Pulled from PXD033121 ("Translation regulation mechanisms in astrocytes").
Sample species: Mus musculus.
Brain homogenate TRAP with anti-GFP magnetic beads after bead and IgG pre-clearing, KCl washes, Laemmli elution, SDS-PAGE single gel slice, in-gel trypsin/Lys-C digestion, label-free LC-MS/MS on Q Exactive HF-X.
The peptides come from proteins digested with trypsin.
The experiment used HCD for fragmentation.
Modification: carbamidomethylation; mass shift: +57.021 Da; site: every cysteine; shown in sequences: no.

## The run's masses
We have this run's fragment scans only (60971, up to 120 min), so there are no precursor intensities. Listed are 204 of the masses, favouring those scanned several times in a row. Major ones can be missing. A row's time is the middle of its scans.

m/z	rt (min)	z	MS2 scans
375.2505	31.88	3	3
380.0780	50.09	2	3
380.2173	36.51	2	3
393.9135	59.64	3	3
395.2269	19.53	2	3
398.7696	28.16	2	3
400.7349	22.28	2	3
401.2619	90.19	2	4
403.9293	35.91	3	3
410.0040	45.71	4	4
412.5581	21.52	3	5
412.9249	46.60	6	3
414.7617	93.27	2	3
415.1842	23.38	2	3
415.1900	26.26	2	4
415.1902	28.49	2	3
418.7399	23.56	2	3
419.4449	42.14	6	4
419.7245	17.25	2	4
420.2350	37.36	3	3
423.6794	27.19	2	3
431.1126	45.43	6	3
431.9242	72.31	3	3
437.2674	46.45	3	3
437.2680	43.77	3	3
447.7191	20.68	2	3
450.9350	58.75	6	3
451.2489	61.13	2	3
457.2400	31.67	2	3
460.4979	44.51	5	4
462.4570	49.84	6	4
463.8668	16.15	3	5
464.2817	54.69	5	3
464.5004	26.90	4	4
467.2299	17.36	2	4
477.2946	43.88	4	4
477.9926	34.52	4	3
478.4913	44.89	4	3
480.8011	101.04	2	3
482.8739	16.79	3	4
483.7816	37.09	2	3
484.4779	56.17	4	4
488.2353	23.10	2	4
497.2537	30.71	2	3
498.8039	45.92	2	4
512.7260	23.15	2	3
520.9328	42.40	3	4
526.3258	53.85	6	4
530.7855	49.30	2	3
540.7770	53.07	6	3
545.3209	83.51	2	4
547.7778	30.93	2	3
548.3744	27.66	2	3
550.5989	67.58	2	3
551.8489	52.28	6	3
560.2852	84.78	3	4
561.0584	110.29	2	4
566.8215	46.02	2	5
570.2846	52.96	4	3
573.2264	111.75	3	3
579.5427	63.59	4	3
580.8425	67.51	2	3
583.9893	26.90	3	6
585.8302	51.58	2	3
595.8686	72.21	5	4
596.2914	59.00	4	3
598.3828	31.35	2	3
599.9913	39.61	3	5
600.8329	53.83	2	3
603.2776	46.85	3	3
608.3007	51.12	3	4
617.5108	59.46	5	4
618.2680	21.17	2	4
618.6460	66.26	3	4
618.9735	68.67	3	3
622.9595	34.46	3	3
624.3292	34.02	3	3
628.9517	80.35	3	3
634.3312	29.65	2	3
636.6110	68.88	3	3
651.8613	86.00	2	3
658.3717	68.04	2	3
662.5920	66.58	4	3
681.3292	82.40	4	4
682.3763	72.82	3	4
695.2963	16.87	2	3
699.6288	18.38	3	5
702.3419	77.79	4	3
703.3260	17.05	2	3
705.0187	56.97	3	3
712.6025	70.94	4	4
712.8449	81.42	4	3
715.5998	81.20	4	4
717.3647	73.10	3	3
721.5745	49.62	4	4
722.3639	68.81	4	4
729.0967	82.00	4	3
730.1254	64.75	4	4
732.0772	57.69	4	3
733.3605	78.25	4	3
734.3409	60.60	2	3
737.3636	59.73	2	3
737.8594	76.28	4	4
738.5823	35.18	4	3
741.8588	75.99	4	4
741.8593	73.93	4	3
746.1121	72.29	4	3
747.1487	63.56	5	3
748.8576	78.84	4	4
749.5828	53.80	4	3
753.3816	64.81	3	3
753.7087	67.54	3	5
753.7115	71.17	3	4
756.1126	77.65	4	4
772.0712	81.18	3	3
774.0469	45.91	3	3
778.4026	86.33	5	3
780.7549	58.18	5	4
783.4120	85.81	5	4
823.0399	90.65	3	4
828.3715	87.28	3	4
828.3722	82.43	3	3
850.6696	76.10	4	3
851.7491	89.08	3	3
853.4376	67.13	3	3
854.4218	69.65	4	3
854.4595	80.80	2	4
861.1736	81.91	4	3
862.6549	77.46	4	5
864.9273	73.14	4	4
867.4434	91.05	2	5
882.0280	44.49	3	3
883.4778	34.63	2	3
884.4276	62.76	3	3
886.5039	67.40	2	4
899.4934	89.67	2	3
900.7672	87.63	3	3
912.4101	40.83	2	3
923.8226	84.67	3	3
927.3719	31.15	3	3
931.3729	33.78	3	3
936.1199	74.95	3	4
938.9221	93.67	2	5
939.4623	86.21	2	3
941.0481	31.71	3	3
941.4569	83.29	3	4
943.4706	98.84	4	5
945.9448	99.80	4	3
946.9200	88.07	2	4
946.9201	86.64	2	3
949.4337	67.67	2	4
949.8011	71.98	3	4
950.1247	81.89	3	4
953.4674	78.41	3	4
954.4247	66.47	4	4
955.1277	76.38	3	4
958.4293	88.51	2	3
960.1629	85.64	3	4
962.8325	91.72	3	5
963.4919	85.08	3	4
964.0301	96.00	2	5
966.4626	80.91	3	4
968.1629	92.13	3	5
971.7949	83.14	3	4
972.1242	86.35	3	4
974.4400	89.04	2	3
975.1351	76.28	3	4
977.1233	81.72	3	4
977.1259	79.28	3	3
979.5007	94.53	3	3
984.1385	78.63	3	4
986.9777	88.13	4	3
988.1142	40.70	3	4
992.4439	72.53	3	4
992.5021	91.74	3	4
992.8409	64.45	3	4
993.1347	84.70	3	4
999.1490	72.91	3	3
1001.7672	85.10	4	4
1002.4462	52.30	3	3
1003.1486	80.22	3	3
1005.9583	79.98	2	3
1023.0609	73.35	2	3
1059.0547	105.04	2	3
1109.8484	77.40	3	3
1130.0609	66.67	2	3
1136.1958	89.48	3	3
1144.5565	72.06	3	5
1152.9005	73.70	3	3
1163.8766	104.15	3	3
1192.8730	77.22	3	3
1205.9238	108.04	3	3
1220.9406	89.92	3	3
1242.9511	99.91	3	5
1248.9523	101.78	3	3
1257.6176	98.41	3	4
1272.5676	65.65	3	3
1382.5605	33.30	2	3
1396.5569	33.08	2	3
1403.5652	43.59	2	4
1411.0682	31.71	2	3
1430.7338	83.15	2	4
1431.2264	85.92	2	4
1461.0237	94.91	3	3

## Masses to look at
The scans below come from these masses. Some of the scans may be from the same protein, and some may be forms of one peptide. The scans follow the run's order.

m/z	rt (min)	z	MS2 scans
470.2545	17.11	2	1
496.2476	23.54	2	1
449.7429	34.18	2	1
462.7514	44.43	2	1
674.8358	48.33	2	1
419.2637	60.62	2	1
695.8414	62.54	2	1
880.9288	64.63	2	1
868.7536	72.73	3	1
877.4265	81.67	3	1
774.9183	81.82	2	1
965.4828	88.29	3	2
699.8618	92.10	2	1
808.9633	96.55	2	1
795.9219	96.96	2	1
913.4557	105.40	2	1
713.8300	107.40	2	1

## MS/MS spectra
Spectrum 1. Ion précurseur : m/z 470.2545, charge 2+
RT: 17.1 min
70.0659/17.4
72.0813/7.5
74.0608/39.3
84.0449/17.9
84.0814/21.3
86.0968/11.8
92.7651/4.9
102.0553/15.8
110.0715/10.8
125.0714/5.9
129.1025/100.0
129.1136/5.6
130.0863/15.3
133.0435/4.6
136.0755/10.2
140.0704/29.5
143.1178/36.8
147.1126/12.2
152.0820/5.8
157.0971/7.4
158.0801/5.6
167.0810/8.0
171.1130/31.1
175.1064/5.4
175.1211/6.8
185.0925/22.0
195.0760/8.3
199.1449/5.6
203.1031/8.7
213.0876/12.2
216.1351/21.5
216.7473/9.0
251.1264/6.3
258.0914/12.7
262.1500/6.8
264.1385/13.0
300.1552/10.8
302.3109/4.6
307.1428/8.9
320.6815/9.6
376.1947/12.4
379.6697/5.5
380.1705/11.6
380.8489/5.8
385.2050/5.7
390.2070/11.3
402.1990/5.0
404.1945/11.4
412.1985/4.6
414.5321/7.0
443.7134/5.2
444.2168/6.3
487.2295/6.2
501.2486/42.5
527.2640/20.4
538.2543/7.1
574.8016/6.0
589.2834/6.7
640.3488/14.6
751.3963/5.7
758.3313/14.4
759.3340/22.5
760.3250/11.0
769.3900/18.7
Candidate: AVELHQSR (confidence 99%)
From: Constitutive coactivator of PPAR-gamma-like protein 2 (Fam120c, Q8C3F2)
Matched peaks: 175.1211: y1, 262.1500: y2, 390.2070: y3, 527.2640: y4, 264.1385: y4++, 640.3488: y5, 320.6815: y5++, 769.3900: y6, 385.2050: y6++, 171.1130: b2, 300.1552: b3, 751.3963: y6-H2O, 376.1947: y6-H2O++, 143.1178: a2, 72.0813: immonium V, 84.0449: immonium E-H2O, 86.0968: immonium L/I, 102.0553: immonium E, 110.0715: immonium H, 129.1136: immonium R

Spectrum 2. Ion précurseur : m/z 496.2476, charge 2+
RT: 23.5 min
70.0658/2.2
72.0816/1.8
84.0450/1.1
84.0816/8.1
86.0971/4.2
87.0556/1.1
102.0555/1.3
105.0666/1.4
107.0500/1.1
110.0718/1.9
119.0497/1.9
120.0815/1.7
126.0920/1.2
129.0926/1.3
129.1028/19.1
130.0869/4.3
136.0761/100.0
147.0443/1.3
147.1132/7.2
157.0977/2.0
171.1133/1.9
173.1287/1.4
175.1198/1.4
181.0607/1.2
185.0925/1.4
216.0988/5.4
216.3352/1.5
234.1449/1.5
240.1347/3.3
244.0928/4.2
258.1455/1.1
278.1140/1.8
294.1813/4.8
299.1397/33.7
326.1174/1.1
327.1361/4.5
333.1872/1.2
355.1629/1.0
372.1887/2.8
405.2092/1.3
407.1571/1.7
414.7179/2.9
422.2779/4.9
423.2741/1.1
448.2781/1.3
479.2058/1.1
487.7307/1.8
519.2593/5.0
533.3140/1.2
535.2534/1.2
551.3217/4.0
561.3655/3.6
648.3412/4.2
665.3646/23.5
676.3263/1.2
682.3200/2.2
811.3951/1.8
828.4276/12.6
Candidate: YYNEKFK (confidence 99%)
From: MAb 31C6 heavy chain (HC, A0A0B6VMB2)
Matched peaks: 147.1132: y1, 294.1813: y2, 422.2779: y3, 551.3217: y4, 665.3646: y5, 333.1872: y5++, 828.4276: y6, 414.7179: y6++, 327.1361: b2, 129.1028: y1-H2O, 130.0869: y1-NH3, 533.3140: y4-H2O, 648.3412: y5-NH3, 811.3951: y6-NH3, 299.1397: a2, 216.0988: int. NE-CO, 240.1347: int. EK-H2O, 244.0928: int. NE, 258.1455: int. EK, 278.1140: int. YN, 372.1887: int. NEK, 407.1571: int. YNE, 519.2593: int. NEKF, 535.2534: int. YNEK, 84.0450: immonium E-H2O, 84.0816: immonium K-NH3, 87.0556: immonium N, 102.0555: immonium E, 120.0815: immonium F, 136.0761: immonium Y

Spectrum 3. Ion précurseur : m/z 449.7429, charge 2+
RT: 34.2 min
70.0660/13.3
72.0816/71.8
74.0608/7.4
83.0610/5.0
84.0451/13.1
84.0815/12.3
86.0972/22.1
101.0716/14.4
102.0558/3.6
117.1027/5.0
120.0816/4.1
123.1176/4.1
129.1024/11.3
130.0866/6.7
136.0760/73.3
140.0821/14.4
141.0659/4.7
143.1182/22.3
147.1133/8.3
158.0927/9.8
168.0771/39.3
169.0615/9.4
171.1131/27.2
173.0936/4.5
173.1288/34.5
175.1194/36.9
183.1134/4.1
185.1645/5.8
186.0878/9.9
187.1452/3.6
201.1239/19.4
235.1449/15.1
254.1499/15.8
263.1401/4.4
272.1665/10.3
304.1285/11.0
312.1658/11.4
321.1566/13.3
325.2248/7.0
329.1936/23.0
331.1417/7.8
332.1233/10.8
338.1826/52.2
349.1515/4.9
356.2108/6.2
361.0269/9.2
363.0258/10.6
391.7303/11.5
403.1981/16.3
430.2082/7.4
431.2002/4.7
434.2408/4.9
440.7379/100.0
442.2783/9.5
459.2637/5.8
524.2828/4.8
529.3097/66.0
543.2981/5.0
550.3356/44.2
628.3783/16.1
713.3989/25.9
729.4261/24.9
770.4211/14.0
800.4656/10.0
Candidate: QGYVIYR (confidence 99%)
From: Large ribosomal subunit protein eL15 (Rpl15, Q9CZM2)
Matched peaks: 175.1194: y1, 338.1826: y2, 550.3356: y4, 713.3989: y5, 770.4211: y6, 186.0878: b2, 349.1515: b3, 434.2408: y3-NH3, 168.0771: b2-H2O, 169.0615: b2-NH3, 331.1417: b3-H2O, 332.1233: b3-NH3, 430.2082: b4-H2O, 543.2981: b5-H2O, 101.0716: a1, 158.0927: a2, 321.1566: a3, 440.7379: prec-H2O++, 235.1449: int. YV-CO, 263.1401: int. YV, 72.0816: immonium V, 84.0451: immonium Q-NH3, 86.0972: immonium L/I, 136.0760: immonium Y

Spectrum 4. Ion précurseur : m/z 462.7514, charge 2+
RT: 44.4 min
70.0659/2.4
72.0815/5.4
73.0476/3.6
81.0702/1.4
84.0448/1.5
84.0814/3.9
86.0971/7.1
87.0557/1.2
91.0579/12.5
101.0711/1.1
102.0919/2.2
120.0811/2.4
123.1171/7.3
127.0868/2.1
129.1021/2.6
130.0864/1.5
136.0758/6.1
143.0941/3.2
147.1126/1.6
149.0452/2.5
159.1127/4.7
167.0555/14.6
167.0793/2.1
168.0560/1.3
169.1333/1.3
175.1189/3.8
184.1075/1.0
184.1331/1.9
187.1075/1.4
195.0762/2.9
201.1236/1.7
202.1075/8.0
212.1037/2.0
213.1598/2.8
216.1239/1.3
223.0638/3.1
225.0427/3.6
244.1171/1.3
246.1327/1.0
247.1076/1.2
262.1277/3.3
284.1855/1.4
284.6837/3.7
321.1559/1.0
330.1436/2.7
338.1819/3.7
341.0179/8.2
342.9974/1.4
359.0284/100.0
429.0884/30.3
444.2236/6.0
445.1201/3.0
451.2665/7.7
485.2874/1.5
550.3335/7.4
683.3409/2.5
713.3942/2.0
Relative to scan 3, this peptide measures about 26.02 Da heavier. The peaks in common include scan 3's y1, y2, y4 and y5. Shifted by that mass: scan 3's b2 to 212.1037.
Candidate: (+26)-QGYVIYR (confidence 70%)
From: Large ribosomal subunit protein eL15 (Rpl15, Q9CZM2), if the peptide is right
Matched peaks: 175.1189: y1, 338.1819: y2, 451.2665: y3, 550.3335: y4, 713.3942: y5, 212.1037: b2, 321.1559: y2-NH3, 195.0762: b2-NH3, 127.0868: a1, 184.1075: a2, 72.0815: immonium V, 84.0448: immonium Q-NH3, 86.0971: immonium L/I, 101.0711: immonium Q, 136.0758: immonium Y

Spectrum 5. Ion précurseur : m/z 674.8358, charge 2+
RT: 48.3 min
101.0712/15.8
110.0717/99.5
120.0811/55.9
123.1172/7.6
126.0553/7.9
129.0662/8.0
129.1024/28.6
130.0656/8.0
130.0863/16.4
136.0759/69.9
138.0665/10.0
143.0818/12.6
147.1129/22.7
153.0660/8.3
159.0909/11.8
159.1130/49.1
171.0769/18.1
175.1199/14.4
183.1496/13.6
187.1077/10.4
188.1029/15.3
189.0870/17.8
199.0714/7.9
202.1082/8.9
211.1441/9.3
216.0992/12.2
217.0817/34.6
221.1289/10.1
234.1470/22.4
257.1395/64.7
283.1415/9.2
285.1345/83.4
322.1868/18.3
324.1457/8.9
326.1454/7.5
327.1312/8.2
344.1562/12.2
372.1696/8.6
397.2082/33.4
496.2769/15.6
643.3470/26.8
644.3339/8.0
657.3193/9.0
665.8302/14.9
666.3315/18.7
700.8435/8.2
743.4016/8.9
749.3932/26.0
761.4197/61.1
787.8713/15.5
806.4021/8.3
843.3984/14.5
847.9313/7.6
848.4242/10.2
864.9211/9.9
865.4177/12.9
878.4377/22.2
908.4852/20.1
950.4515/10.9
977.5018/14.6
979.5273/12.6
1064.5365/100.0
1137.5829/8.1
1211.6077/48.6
Candidate: HFSVEGQLEFR (confidence 99%)
From: Heat shock protein HSP 90-beta (Hsp90ab1, P11499) (or a close relative)
Matched peaks: 175.1199: y1, 322.1868: y2, 749.3932: y6, 878.4377: y7, 977.5018: y8, 1064.5365: y9, 1211.6077: y10, 285.1345: b2, 372.1696: b3, 257.1395: a2, 665.8302: prec-H2O++, 159.1130: int. SV-CO, 187.1077: int. SV, 101.0712: immonium Q, 110.0717: immonium H, 120.0811: immonium F, 666.3315: prec-H2O++ 13C

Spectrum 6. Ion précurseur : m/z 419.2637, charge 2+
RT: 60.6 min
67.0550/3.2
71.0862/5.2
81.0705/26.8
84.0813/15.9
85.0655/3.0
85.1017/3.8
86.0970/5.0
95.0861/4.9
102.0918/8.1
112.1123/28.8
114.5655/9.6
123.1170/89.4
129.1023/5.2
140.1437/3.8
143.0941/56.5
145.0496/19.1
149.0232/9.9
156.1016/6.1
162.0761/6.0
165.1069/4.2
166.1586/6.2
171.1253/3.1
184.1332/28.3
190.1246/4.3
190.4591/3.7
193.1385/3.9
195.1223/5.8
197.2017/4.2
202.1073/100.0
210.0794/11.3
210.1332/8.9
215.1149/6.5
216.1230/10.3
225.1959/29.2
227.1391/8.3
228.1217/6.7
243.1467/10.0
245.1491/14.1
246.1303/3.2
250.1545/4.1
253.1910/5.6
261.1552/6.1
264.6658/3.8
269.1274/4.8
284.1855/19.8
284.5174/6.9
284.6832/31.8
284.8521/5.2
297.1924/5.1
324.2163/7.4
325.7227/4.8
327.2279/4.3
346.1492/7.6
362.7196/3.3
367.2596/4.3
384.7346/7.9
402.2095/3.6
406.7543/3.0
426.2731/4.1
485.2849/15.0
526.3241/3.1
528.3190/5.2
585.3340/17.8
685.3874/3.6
Candidate: (+26)-ILGPGLNK (confidence 35%)
From: Large ribosomal subunit protein uL1 (Rpl10a, P53026), if the peptide is right
Matched peaks: 261.1552: y2, 528.3190: y5, 585.3340: y6, 253.1910: b2, 129.1023: y1-H2O, 243.1467: y2-H2O, 112.1123: a1, 225.1959: a2, 84.0813: immonium K-NH3, 86.0970: immonium L/I

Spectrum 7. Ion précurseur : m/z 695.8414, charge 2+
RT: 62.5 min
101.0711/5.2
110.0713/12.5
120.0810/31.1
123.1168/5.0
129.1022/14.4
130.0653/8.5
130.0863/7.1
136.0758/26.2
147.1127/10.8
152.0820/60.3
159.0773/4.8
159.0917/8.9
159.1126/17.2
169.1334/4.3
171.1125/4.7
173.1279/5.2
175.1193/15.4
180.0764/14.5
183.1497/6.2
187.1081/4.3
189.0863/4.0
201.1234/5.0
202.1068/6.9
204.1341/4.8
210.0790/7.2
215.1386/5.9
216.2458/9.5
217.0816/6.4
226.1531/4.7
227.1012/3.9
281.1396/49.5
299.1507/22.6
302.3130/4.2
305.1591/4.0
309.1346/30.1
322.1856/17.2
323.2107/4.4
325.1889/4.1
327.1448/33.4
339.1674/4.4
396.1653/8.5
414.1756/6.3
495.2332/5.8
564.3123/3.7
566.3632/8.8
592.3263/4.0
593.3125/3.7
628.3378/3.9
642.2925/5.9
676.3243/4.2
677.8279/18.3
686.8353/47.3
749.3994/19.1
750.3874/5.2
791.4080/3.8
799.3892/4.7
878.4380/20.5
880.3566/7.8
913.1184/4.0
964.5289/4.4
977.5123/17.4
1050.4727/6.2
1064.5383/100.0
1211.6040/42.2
Against scan 5, this peptide measures about 42.01 Da heavier. Recurring here: scan 5's y1, y2, y6, y7, y8, y9 and y10. Shifted by that mass: that scan's b2 to 327.1448, b3 to 414.1756.
Candidate: (ac)-HFSVEGQLEFR (confidence 85%)
From: Heat shock protein HSP 90-beta (Hsp90ab1, P11499) (or a close relative)
Matched peaks: 175.1193: y1, 322.1856: y2, 564.3123: y4, 749.3994: y6, 878.4380: y7, 977.5123: y8, 1064.5383: y9, 1211.6040: y10, 180.0764: b1, 327.1448: b2, 414.1756: b3, 642.2925: b5, 305.1591: y2-NH3, 309.1346: b2-H2O, 396.1653: b3-H2O, 495.2332: b4-H2O, 152.0820: a1, 299.1507: a2, 686.8353: prec-H2O++, 159.1126: int. SV-CO, 187.1081: int. SV, 101.0711: immonium Q, 110.0713: immonium H, 120.0810: immonium F

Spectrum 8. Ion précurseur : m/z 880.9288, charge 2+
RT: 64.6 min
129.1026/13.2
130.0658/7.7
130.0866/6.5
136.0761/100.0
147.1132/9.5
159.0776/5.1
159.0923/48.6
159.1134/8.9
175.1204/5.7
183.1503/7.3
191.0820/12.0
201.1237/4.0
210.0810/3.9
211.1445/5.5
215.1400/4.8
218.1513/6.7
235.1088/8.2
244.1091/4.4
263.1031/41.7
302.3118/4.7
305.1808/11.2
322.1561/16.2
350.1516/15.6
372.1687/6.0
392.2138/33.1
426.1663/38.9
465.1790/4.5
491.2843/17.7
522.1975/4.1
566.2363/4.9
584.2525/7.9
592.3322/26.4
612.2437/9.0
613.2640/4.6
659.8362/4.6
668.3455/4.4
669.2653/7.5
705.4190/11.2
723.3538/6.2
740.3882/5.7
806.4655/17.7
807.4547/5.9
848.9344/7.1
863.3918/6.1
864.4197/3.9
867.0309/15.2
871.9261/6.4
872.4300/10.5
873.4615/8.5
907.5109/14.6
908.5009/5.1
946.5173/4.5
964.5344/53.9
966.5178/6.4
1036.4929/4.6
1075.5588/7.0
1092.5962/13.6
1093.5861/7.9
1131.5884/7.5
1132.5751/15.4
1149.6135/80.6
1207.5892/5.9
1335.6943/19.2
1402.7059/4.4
Candidate: FDYWGQGTTLTVSSAK (confidence 50%); alternatively FDYWGQGTTITVSSAK (confidence 50%)
Mass alone cannot separate the I and L versions.
From: MAb 31C6 heavy chain (HC, A0A0B6VMB2)
Matched peaks (best match): 147.1132: y1, 218.1513: y2, 305.1808: y3, 392.2138: y4, 491.2843: y5, 592.3322: y6, 705.4190: y7, 806.4655: y8, 907.5109: y9, 964.5344: y10, 1092.5962: y11, 1149.6135: y12, 1335.6943: y13, 668.3455: y13++, 263.1031: b2, 426.1663: b3, 612.2437: b4, 669.2653: b5, 129.1026: y1-H2O, 130.0866: y1-NH3, 201.1237: y2-NH3, 946.5173: y10-H2O, 1075.5588: y11-NH3, 1132.5751: y12-NH3, 659.8362: y13-NH3++, 235.1088: a2, 584.2525: a4, 871.9261: prec-H2O++, 159.0776: int. GT, 215.1400: int. TL, 244.1091: int. WG, 322.1561: int. YW-CO, 350.1516: int. YW, 372.1687: int. WGQ, 465.1790: int. DYW, 522.1975: int. DYWG, 136.0761: immonium Y, 159.0923: immonium W, 872.4300: prec-H2O++ 13C

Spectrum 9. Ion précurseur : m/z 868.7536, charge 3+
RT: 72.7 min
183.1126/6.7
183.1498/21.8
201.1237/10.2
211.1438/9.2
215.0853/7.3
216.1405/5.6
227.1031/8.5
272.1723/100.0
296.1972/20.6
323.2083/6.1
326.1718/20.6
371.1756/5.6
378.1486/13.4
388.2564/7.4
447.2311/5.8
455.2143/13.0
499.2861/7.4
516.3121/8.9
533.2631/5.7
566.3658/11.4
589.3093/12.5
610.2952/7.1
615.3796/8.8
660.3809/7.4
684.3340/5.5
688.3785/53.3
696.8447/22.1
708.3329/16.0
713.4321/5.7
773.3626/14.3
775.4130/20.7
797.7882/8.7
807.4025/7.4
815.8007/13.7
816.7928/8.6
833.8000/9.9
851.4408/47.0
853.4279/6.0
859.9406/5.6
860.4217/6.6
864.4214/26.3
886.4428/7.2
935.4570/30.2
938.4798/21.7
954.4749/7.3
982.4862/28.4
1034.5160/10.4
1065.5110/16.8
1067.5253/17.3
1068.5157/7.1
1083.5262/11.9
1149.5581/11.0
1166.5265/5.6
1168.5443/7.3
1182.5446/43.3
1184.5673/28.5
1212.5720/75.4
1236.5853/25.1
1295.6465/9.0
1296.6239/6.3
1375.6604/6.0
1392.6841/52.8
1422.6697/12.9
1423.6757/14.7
Candidate: RGFEVVYMTEPIDEYCVQQLK (confidence 99%)
From: Heat shock protein HSP 90-beta (Hsp90ab1, P11499)
Matched peaks: 388.2564: y3, 516.3121: y4, 615.3796: y5, 775.4130: y6, 938.4798: y7, 1067.5253: y8, 1182.5446: y9, 1392.6841: y11, 696.8447: y11++, 589.3093: b5, 688.3785: b6, 851.4408: b7, 982.4862: b8, 1083.5262: b9, 1212.5720: b10, 499.2861: y4-NH3, 1375.6604: y11-NH3, 1065.5110: b9-H2O, 533.2631: b9-H2O++, 660.3809: a6, 183.1498: int. PI-CO, 211.1438: int. PI, 227.1031: int. EP, 326.1718: int. PID, 455.2143: int. EPID

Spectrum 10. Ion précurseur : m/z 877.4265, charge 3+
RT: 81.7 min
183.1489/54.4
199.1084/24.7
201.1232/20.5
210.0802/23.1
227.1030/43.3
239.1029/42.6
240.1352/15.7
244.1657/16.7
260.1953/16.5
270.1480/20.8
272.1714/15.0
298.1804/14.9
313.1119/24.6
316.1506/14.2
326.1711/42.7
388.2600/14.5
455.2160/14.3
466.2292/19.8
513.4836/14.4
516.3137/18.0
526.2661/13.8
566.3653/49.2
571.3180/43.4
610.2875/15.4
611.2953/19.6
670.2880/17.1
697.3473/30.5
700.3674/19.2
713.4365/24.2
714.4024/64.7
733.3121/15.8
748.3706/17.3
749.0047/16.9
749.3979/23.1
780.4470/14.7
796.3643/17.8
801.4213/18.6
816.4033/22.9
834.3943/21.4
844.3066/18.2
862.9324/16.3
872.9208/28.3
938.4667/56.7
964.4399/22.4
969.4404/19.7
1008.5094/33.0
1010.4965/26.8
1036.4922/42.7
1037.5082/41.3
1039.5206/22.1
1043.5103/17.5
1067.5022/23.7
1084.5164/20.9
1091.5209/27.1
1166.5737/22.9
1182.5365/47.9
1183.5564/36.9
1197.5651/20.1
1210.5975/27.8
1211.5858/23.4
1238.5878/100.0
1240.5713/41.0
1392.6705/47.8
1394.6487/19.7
Candidate: (+26)-RGFEVVYMTEPIDEYCVQQLK (confidence 30%)
From: Heat shock protein HSP 90-beta (Hsp90ab1, P11499), if the peptide is right
Matched peaks: 260.1953: y2, 388.2600: y3, 516.3137: y4, 938.4667: y7, 1067.5022: y8, 1182.5365: y9, 1392.6705: y11, 714.4024: b6, 1008.5094: b8, 1238.5878: b10, 1091.5209: b9-H2O, 611.2953: b10-NH3++, 326.1711: int. PID

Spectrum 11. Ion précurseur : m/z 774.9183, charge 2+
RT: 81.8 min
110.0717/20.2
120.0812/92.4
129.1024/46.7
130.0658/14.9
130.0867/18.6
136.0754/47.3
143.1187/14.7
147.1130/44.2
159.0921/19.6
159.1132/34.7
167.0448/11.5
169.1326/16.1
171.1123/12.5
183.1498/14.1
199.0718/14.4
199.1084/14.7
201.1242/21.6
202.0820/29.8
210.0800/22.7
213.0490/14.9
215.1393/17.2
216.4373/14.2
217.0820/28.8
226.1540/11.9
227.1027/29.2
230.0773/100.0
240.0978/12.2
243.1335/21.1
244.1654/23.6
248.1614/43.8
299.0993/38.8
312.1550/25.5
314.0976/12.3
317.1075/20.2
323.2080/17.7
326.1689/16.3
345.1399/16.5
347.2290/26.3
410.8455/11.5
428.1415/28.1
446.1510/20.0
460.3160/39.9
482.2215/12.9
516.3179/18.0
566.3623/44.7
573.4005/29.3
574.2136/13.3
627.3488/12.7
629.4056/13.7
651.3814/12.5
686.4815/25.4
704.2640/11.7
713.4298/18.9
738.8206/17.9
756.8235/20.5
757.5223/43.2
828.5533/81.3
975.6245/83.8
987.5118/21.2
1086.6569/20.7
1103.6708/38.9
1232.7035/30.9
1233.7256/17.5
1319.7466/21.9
Candidate: NDSEQFAALLLVTK (confidence 99%)
From: Neurochondrin (Ncdn, Q9Z0E0)
Matched peaks: 147.1130: y1, 248.1614: y2, 347.2290: y3, 460.3160: y4, 573.4005: y5, 686.4815: y6, 757.5223: y7, 828.5533: y8, 975.6245: y9, 1103.6708: y10, 1232.7035: y11, 1319.7466: y12, 230.0773: b2, 317.1075: b3, 446.1510: b4, 574.2136: b5, 129.1024: y1-H2O, 130.0867: y1-NH3, 1086.6569: y10-NH3, 651.3814: y12-H2O++, 213.0490: b2-NH3, 299.0993: b3-H2O, 428.1415: b4-H2O, 704.2640: b6-NH3, 202.0820: a2, 199.0718: int. SE-H2O, 201.1242: int. VT, 217.0820: int. SE, 345.1399: int. SEQ, 120.0812: immonium F

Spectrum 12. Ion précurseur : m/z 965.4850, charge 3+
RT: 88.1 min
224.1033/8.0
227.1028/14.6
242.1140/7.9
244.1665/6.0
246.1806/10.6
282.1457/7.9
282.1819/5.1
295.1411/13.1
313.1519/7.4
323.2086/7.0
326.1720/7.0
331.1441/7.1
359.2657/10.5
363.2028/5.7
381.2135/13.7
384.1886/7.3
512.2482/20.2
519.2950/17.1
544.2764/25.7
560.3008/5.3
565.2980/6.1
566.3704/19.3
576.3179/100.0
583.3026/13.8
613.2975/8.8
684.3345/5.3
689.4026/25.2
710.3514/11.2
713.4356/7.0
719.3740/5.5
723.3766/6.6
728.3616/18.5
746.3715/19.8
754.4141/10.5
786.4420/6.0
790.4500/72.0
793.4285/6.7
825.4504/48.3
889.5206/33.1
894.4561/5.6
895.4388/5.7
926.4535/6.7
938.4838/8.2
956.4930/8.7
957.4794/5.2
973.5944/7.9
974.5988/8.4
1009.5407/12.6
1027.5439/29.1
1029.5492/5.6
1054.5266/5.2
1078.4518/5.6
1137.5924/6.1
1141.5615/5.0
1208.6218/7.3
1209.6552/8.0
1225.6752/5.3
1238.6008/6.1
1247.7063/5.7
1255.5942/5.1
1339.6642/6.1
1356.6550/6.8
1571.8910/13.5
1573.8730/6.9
Candidate: TTPPSVYPLAPGSAAQTNSMVTFGCLVK (confidence 75%)
Matched peaks: 246.1806: y2, 359.2657: y3, 519.2950: y4, 576.3179: y5, 723.3766: y6, 1054.5266: y9, 1141.5615: y10, 1255.5942: y11, 1356.6550: y12, 583.3026: b6, 746.3715: b7, 956.4930: b9, 1027.5439: b10, 1339.6642: b14, 1238.6008: y11-NH3, 282.1457: b3-H2O, 565.2980: b6-H2O, 728.3616: b7-H2O, 938.4838: b9-H2O, 1009.5407: b10-H2O

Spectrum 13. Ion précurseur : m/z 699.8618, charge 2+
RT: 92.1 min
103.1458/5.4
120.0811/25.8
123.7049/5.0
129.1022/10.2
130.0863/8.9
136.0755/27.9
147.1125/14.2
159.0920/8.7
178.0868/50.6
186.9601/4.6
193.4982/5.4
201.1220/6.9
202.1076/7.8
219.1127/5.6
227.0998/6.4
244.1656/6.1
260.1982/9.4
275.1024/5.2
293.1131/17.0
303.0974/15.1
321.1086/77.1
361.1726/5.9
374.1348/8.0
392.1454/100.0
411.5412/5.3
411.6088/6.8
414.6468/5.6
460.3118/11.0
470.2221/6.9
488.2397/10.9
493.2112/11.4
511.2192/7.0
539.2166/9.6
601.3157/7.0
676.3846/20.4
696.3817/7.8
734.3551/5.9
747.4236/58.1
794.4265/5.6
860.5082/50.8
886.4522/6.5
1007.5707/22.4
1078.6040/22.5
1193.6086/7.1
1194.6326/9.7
Candidate: (ac)-YDAFLASESLIK (confidence 70%)
From: Large ribosomal subunit protein uL1 (Rpl10a, P53026), if the peptide is right
Matched peaks: 147.1125: y1, 260.1982: y2, 460.3118: y4, 676.3846: y6, 747.4236: y7, 860.5082: y8, 1007.5707: y9, 1078.6040: y10, 321.1086: b2, 392.1454: b3, 539.2166: b4, 129.1022: y1-H2O, 130.0863: y1-NH3, 303.0974: b2-H2O, 374.1348: b3-H2O, 178.0868: a1, 293.1131: a2, 511.2192: a4, 201.1220: int. SL, 219.1127: int. AF, 120.0811: immonium F, 136.0755: immonium Y

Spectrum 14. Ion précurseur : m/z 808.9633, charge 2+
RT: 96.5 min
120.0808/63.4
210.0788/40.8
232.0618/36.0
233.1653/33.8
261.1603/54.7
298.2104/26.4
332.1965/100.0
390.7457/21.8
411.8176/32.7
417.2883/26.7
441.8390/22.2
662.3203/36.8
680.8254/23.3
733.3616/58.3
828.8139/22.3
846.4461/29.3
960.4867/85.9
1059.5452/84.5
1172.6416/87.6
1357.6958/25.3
Candidate: FLALLVNLACVEVR (confidence 99%)
From: Neurochondrin (Ncdn, Q9Z0E0)
Matched peaks: 662.3203: y5, 733.3616: y6, 846.4461: y7, 960.4867: y8, 1059.5452: y9, 1172.6416: y10, 261.1603: b2, 332.1965: b3, 233.1653: a2, 298.2104: int. LAL, 120.0808: immonium F

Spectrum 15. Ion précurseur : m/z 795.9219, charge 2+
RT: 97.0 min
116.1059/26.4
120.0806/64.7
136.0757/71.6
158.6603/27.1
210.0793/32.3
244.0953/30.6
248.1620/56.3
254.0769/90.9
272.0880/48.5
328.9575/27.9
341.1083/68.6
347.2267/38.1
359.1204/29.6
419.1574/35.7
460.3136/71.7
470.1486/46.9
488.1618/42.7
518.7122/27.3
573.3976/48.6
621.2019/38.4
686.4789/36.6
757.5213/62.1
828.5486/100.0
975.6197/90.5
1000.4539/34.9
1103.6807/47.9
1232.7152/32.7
Relative to scan 11, the neutral mass is about 42.01 Da heavier. Recurring here: that scan's y4, y5, y6, y7, y8, y9, y10 and y11. Moved by the same mass: that scan's b2 to 272.0880, b3 to 359.1204, b4 to 488.1618.
Candidate: (ac)-NDSEQFAALLLVTK (confidence 90%)
From: Neurochondrin (Ncdn, Q9Z0E0)
Matched peaks: 248.1620: y2, 347.2267: y3, 460.3136: y4, 573.3976: y5, 686.4789: y6, 757.5213: y7, 828.5486: y8, 975.6197: y9, 1103.6807: y10, 1232.7152: y11, 272.0880: b2, 359.1204: b3, 488.1618: b4, 254.0769: b2-H2O, 341.1083: b3-H2O, 470.1486: b4-H2O, 1000.4539: b9-H2O, 244.0953: a2, 120.0806: immonium F

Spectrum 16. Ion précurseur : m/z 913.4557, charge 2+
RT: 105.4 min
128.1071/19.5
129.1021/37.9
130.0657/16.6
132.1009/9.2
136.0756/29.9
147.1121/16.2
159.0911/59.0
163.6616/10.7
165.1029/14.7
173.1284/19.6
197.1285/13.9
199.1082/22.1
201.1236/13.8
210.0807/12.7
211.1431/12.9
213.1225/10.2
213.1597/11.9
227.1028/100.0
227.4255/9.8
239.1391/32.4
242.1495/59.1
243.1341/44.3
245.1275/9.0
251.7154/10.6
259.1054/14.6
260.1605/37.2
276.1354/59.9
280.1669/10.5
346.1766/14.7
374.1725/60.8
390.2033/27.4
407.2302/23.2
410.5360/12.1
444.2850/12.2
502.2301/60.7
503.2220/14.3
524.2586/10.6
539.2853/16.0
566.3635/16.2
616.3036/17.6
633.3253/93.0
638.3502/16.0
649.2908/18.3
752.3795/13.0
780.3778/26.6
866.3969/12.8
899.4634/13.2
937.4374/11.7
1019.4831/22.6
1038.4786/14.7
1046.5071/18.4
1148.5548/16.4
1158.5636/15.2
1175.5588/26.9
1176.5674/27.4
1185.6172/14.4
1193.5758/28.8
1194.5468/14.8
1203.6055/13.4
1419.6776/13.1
Candidate: (ac)-LTGKDVNFEFPEFQL (confidence 25%); alternatively LTGK(ac)DVNFEFPEFQL (confidence 10%)
Too few site-determining ions to place the modification firmly.
From: Small ribosomal subunit protein eS7 (Rps7, P62082), if the peptide is right
Matched peaks (best match): 132.1009: y1, 260.1605: y2, 407.2302: y3, 633.3253: y5, 780.3778: y6, 1046.5071: b9, 1193.5758: b10, 1419.6776: b12, 242.1495: y2-H2O, 243.1341: y2-NH3, 390.2033: y3-NH3, 616.3036: y5-NH3, 1038.4786: y8-H2O, 239.1391: b2-H2O, 539.2853: b5-H2O, 638.3502: b6-H2O, 752.3795: b7-H2O, 899.4634: b8-H2O, 1175.5588: b10-H2O, 1176.5674: b10-NH3, 128.1071: a1, 374.1725: int. EFP, 502.2301: int. PEFQ

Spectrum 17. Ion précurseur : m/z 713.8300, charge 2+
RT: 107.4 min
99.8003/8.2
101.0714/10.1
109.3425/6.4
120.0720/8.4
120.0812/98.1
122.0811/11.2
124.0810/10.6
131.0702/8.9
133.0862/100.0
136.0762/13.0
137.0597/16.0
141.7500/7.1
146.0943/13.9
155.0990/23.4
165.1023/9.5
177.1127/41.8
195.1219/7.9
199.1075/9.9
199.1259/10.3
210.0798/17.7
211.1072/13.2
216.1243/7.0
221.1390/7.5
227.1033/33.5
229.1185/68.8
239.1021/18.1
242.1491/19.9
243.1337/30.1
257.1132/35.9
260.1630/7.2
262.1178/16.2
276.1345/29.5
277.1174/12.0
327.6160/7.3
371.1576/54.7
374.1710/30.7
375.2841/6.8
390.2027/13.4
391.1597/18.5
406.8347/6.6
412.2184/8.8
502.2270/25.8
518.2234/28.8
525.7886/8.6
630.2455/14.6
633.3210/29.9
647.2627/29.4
Candidate: (ac)-DVNFEFPEFQL (confidence 85%)
From: Small ribosomal subunit protein eS7 (Rps7, P62082)
Matched peaks: 260.1630: y2, 633.3210: y5, 257.1132: b2, 371.1576: b3, 518.2234: b4, 647.2627: b5, 242.1491: y2-H2O, 243.1337: y2-NH3, 390.2027: y3-NH3, 239.1021: b2-H2O, 630.2455: b5-NH3, 229.1185: a2, 199.1075: int. PE-CO, 227.1033: int. PE, 262.1178: int. NF, 276.1345: int. FQ, 277.1174: int. FE, 374.1710: int. EFP, 391.1597: int. NFE, 502.2270: int. PEFQ, 101.0714: immonium Q, 120.0812: immonium F

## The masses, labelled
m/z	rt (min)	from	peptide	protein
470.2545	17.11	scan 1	AVELHQSR	Fam120c
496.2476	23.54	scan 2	YYNEKFK	MAb 31C6 heavy chain (A0A0B6VMB2)
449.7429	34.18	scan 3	QGYVIYR	Rpl15
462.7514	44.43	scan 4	(+26)-QGYVIYR (uncertain)	Rpl15, if the peptide is right
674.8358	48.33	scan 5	HFSVEGQLEFR	Hsp90ab1 (or a close relative)
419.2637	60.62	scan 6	(+26)-ILGPGLNK (only a guess)	Rpl10a, if the peptide is right
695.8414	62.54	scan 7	(ac)-HFSVEGQLEFR	Hsp90ab1 (or a close relative)
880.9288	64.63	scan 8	FDYWGQGTTLTVSSAK (I or L uncertain)	MAb 31C6 heavy chain (A0A0B6VMB2)
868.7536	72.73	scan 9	RGFEVVYMTEPIDEYCVQQLK	Hsp90ab1
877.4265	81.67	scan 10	(+26)-RGFEVVYMTEPIDEYCVQQLK (only a guess)	Hsp90ab1, if the peptide is right
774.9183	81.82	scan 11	NDSEQFAALLLVTK	Ncdn
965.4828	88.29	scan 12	TTPPSVYPLAPGSAAQTNSMVTFGCLVK (uncertain)	-
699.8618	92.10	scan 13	(ac)-YDAFLASESLIK (uncertain)	Rpl10a, if the peptide is right
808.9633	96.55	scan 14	FLALLVNLACVEVR	Ncdn
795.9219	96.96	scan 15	(ac)-NDSEQFAALLLVTK	Ncdn
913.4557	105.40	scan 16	(ac)-LTGKDVNFEFPEFQL (only a guess)	Rps7, if the peptide is right
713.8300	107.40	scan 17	(ac)-DVNFEFPEFQL	Rps7

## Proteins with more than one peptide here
- Scans 2 and 8: 2 peptides of MAb 31C6 heavy chain (HC, A0A0B6VMB2). These scans cover residues 78-84 and 123-138 of its 460 residues.
- Scans 5, 7 and 9: 2 peptides of Heat shock protein HSP 90-beta (Hsp90ab1, P11499). These scans cover residues 320-330 and 506-526 of its 724 residues. 1 of the peptides could also come from a close relative. Scan 10 may belong here too.
- Scans 11, 14 and 15: 2 peptides of Neurochondrin (Ncdn, Q9Z0E0). These scans cover residues 48-61 and 306-319 of its 729 residues.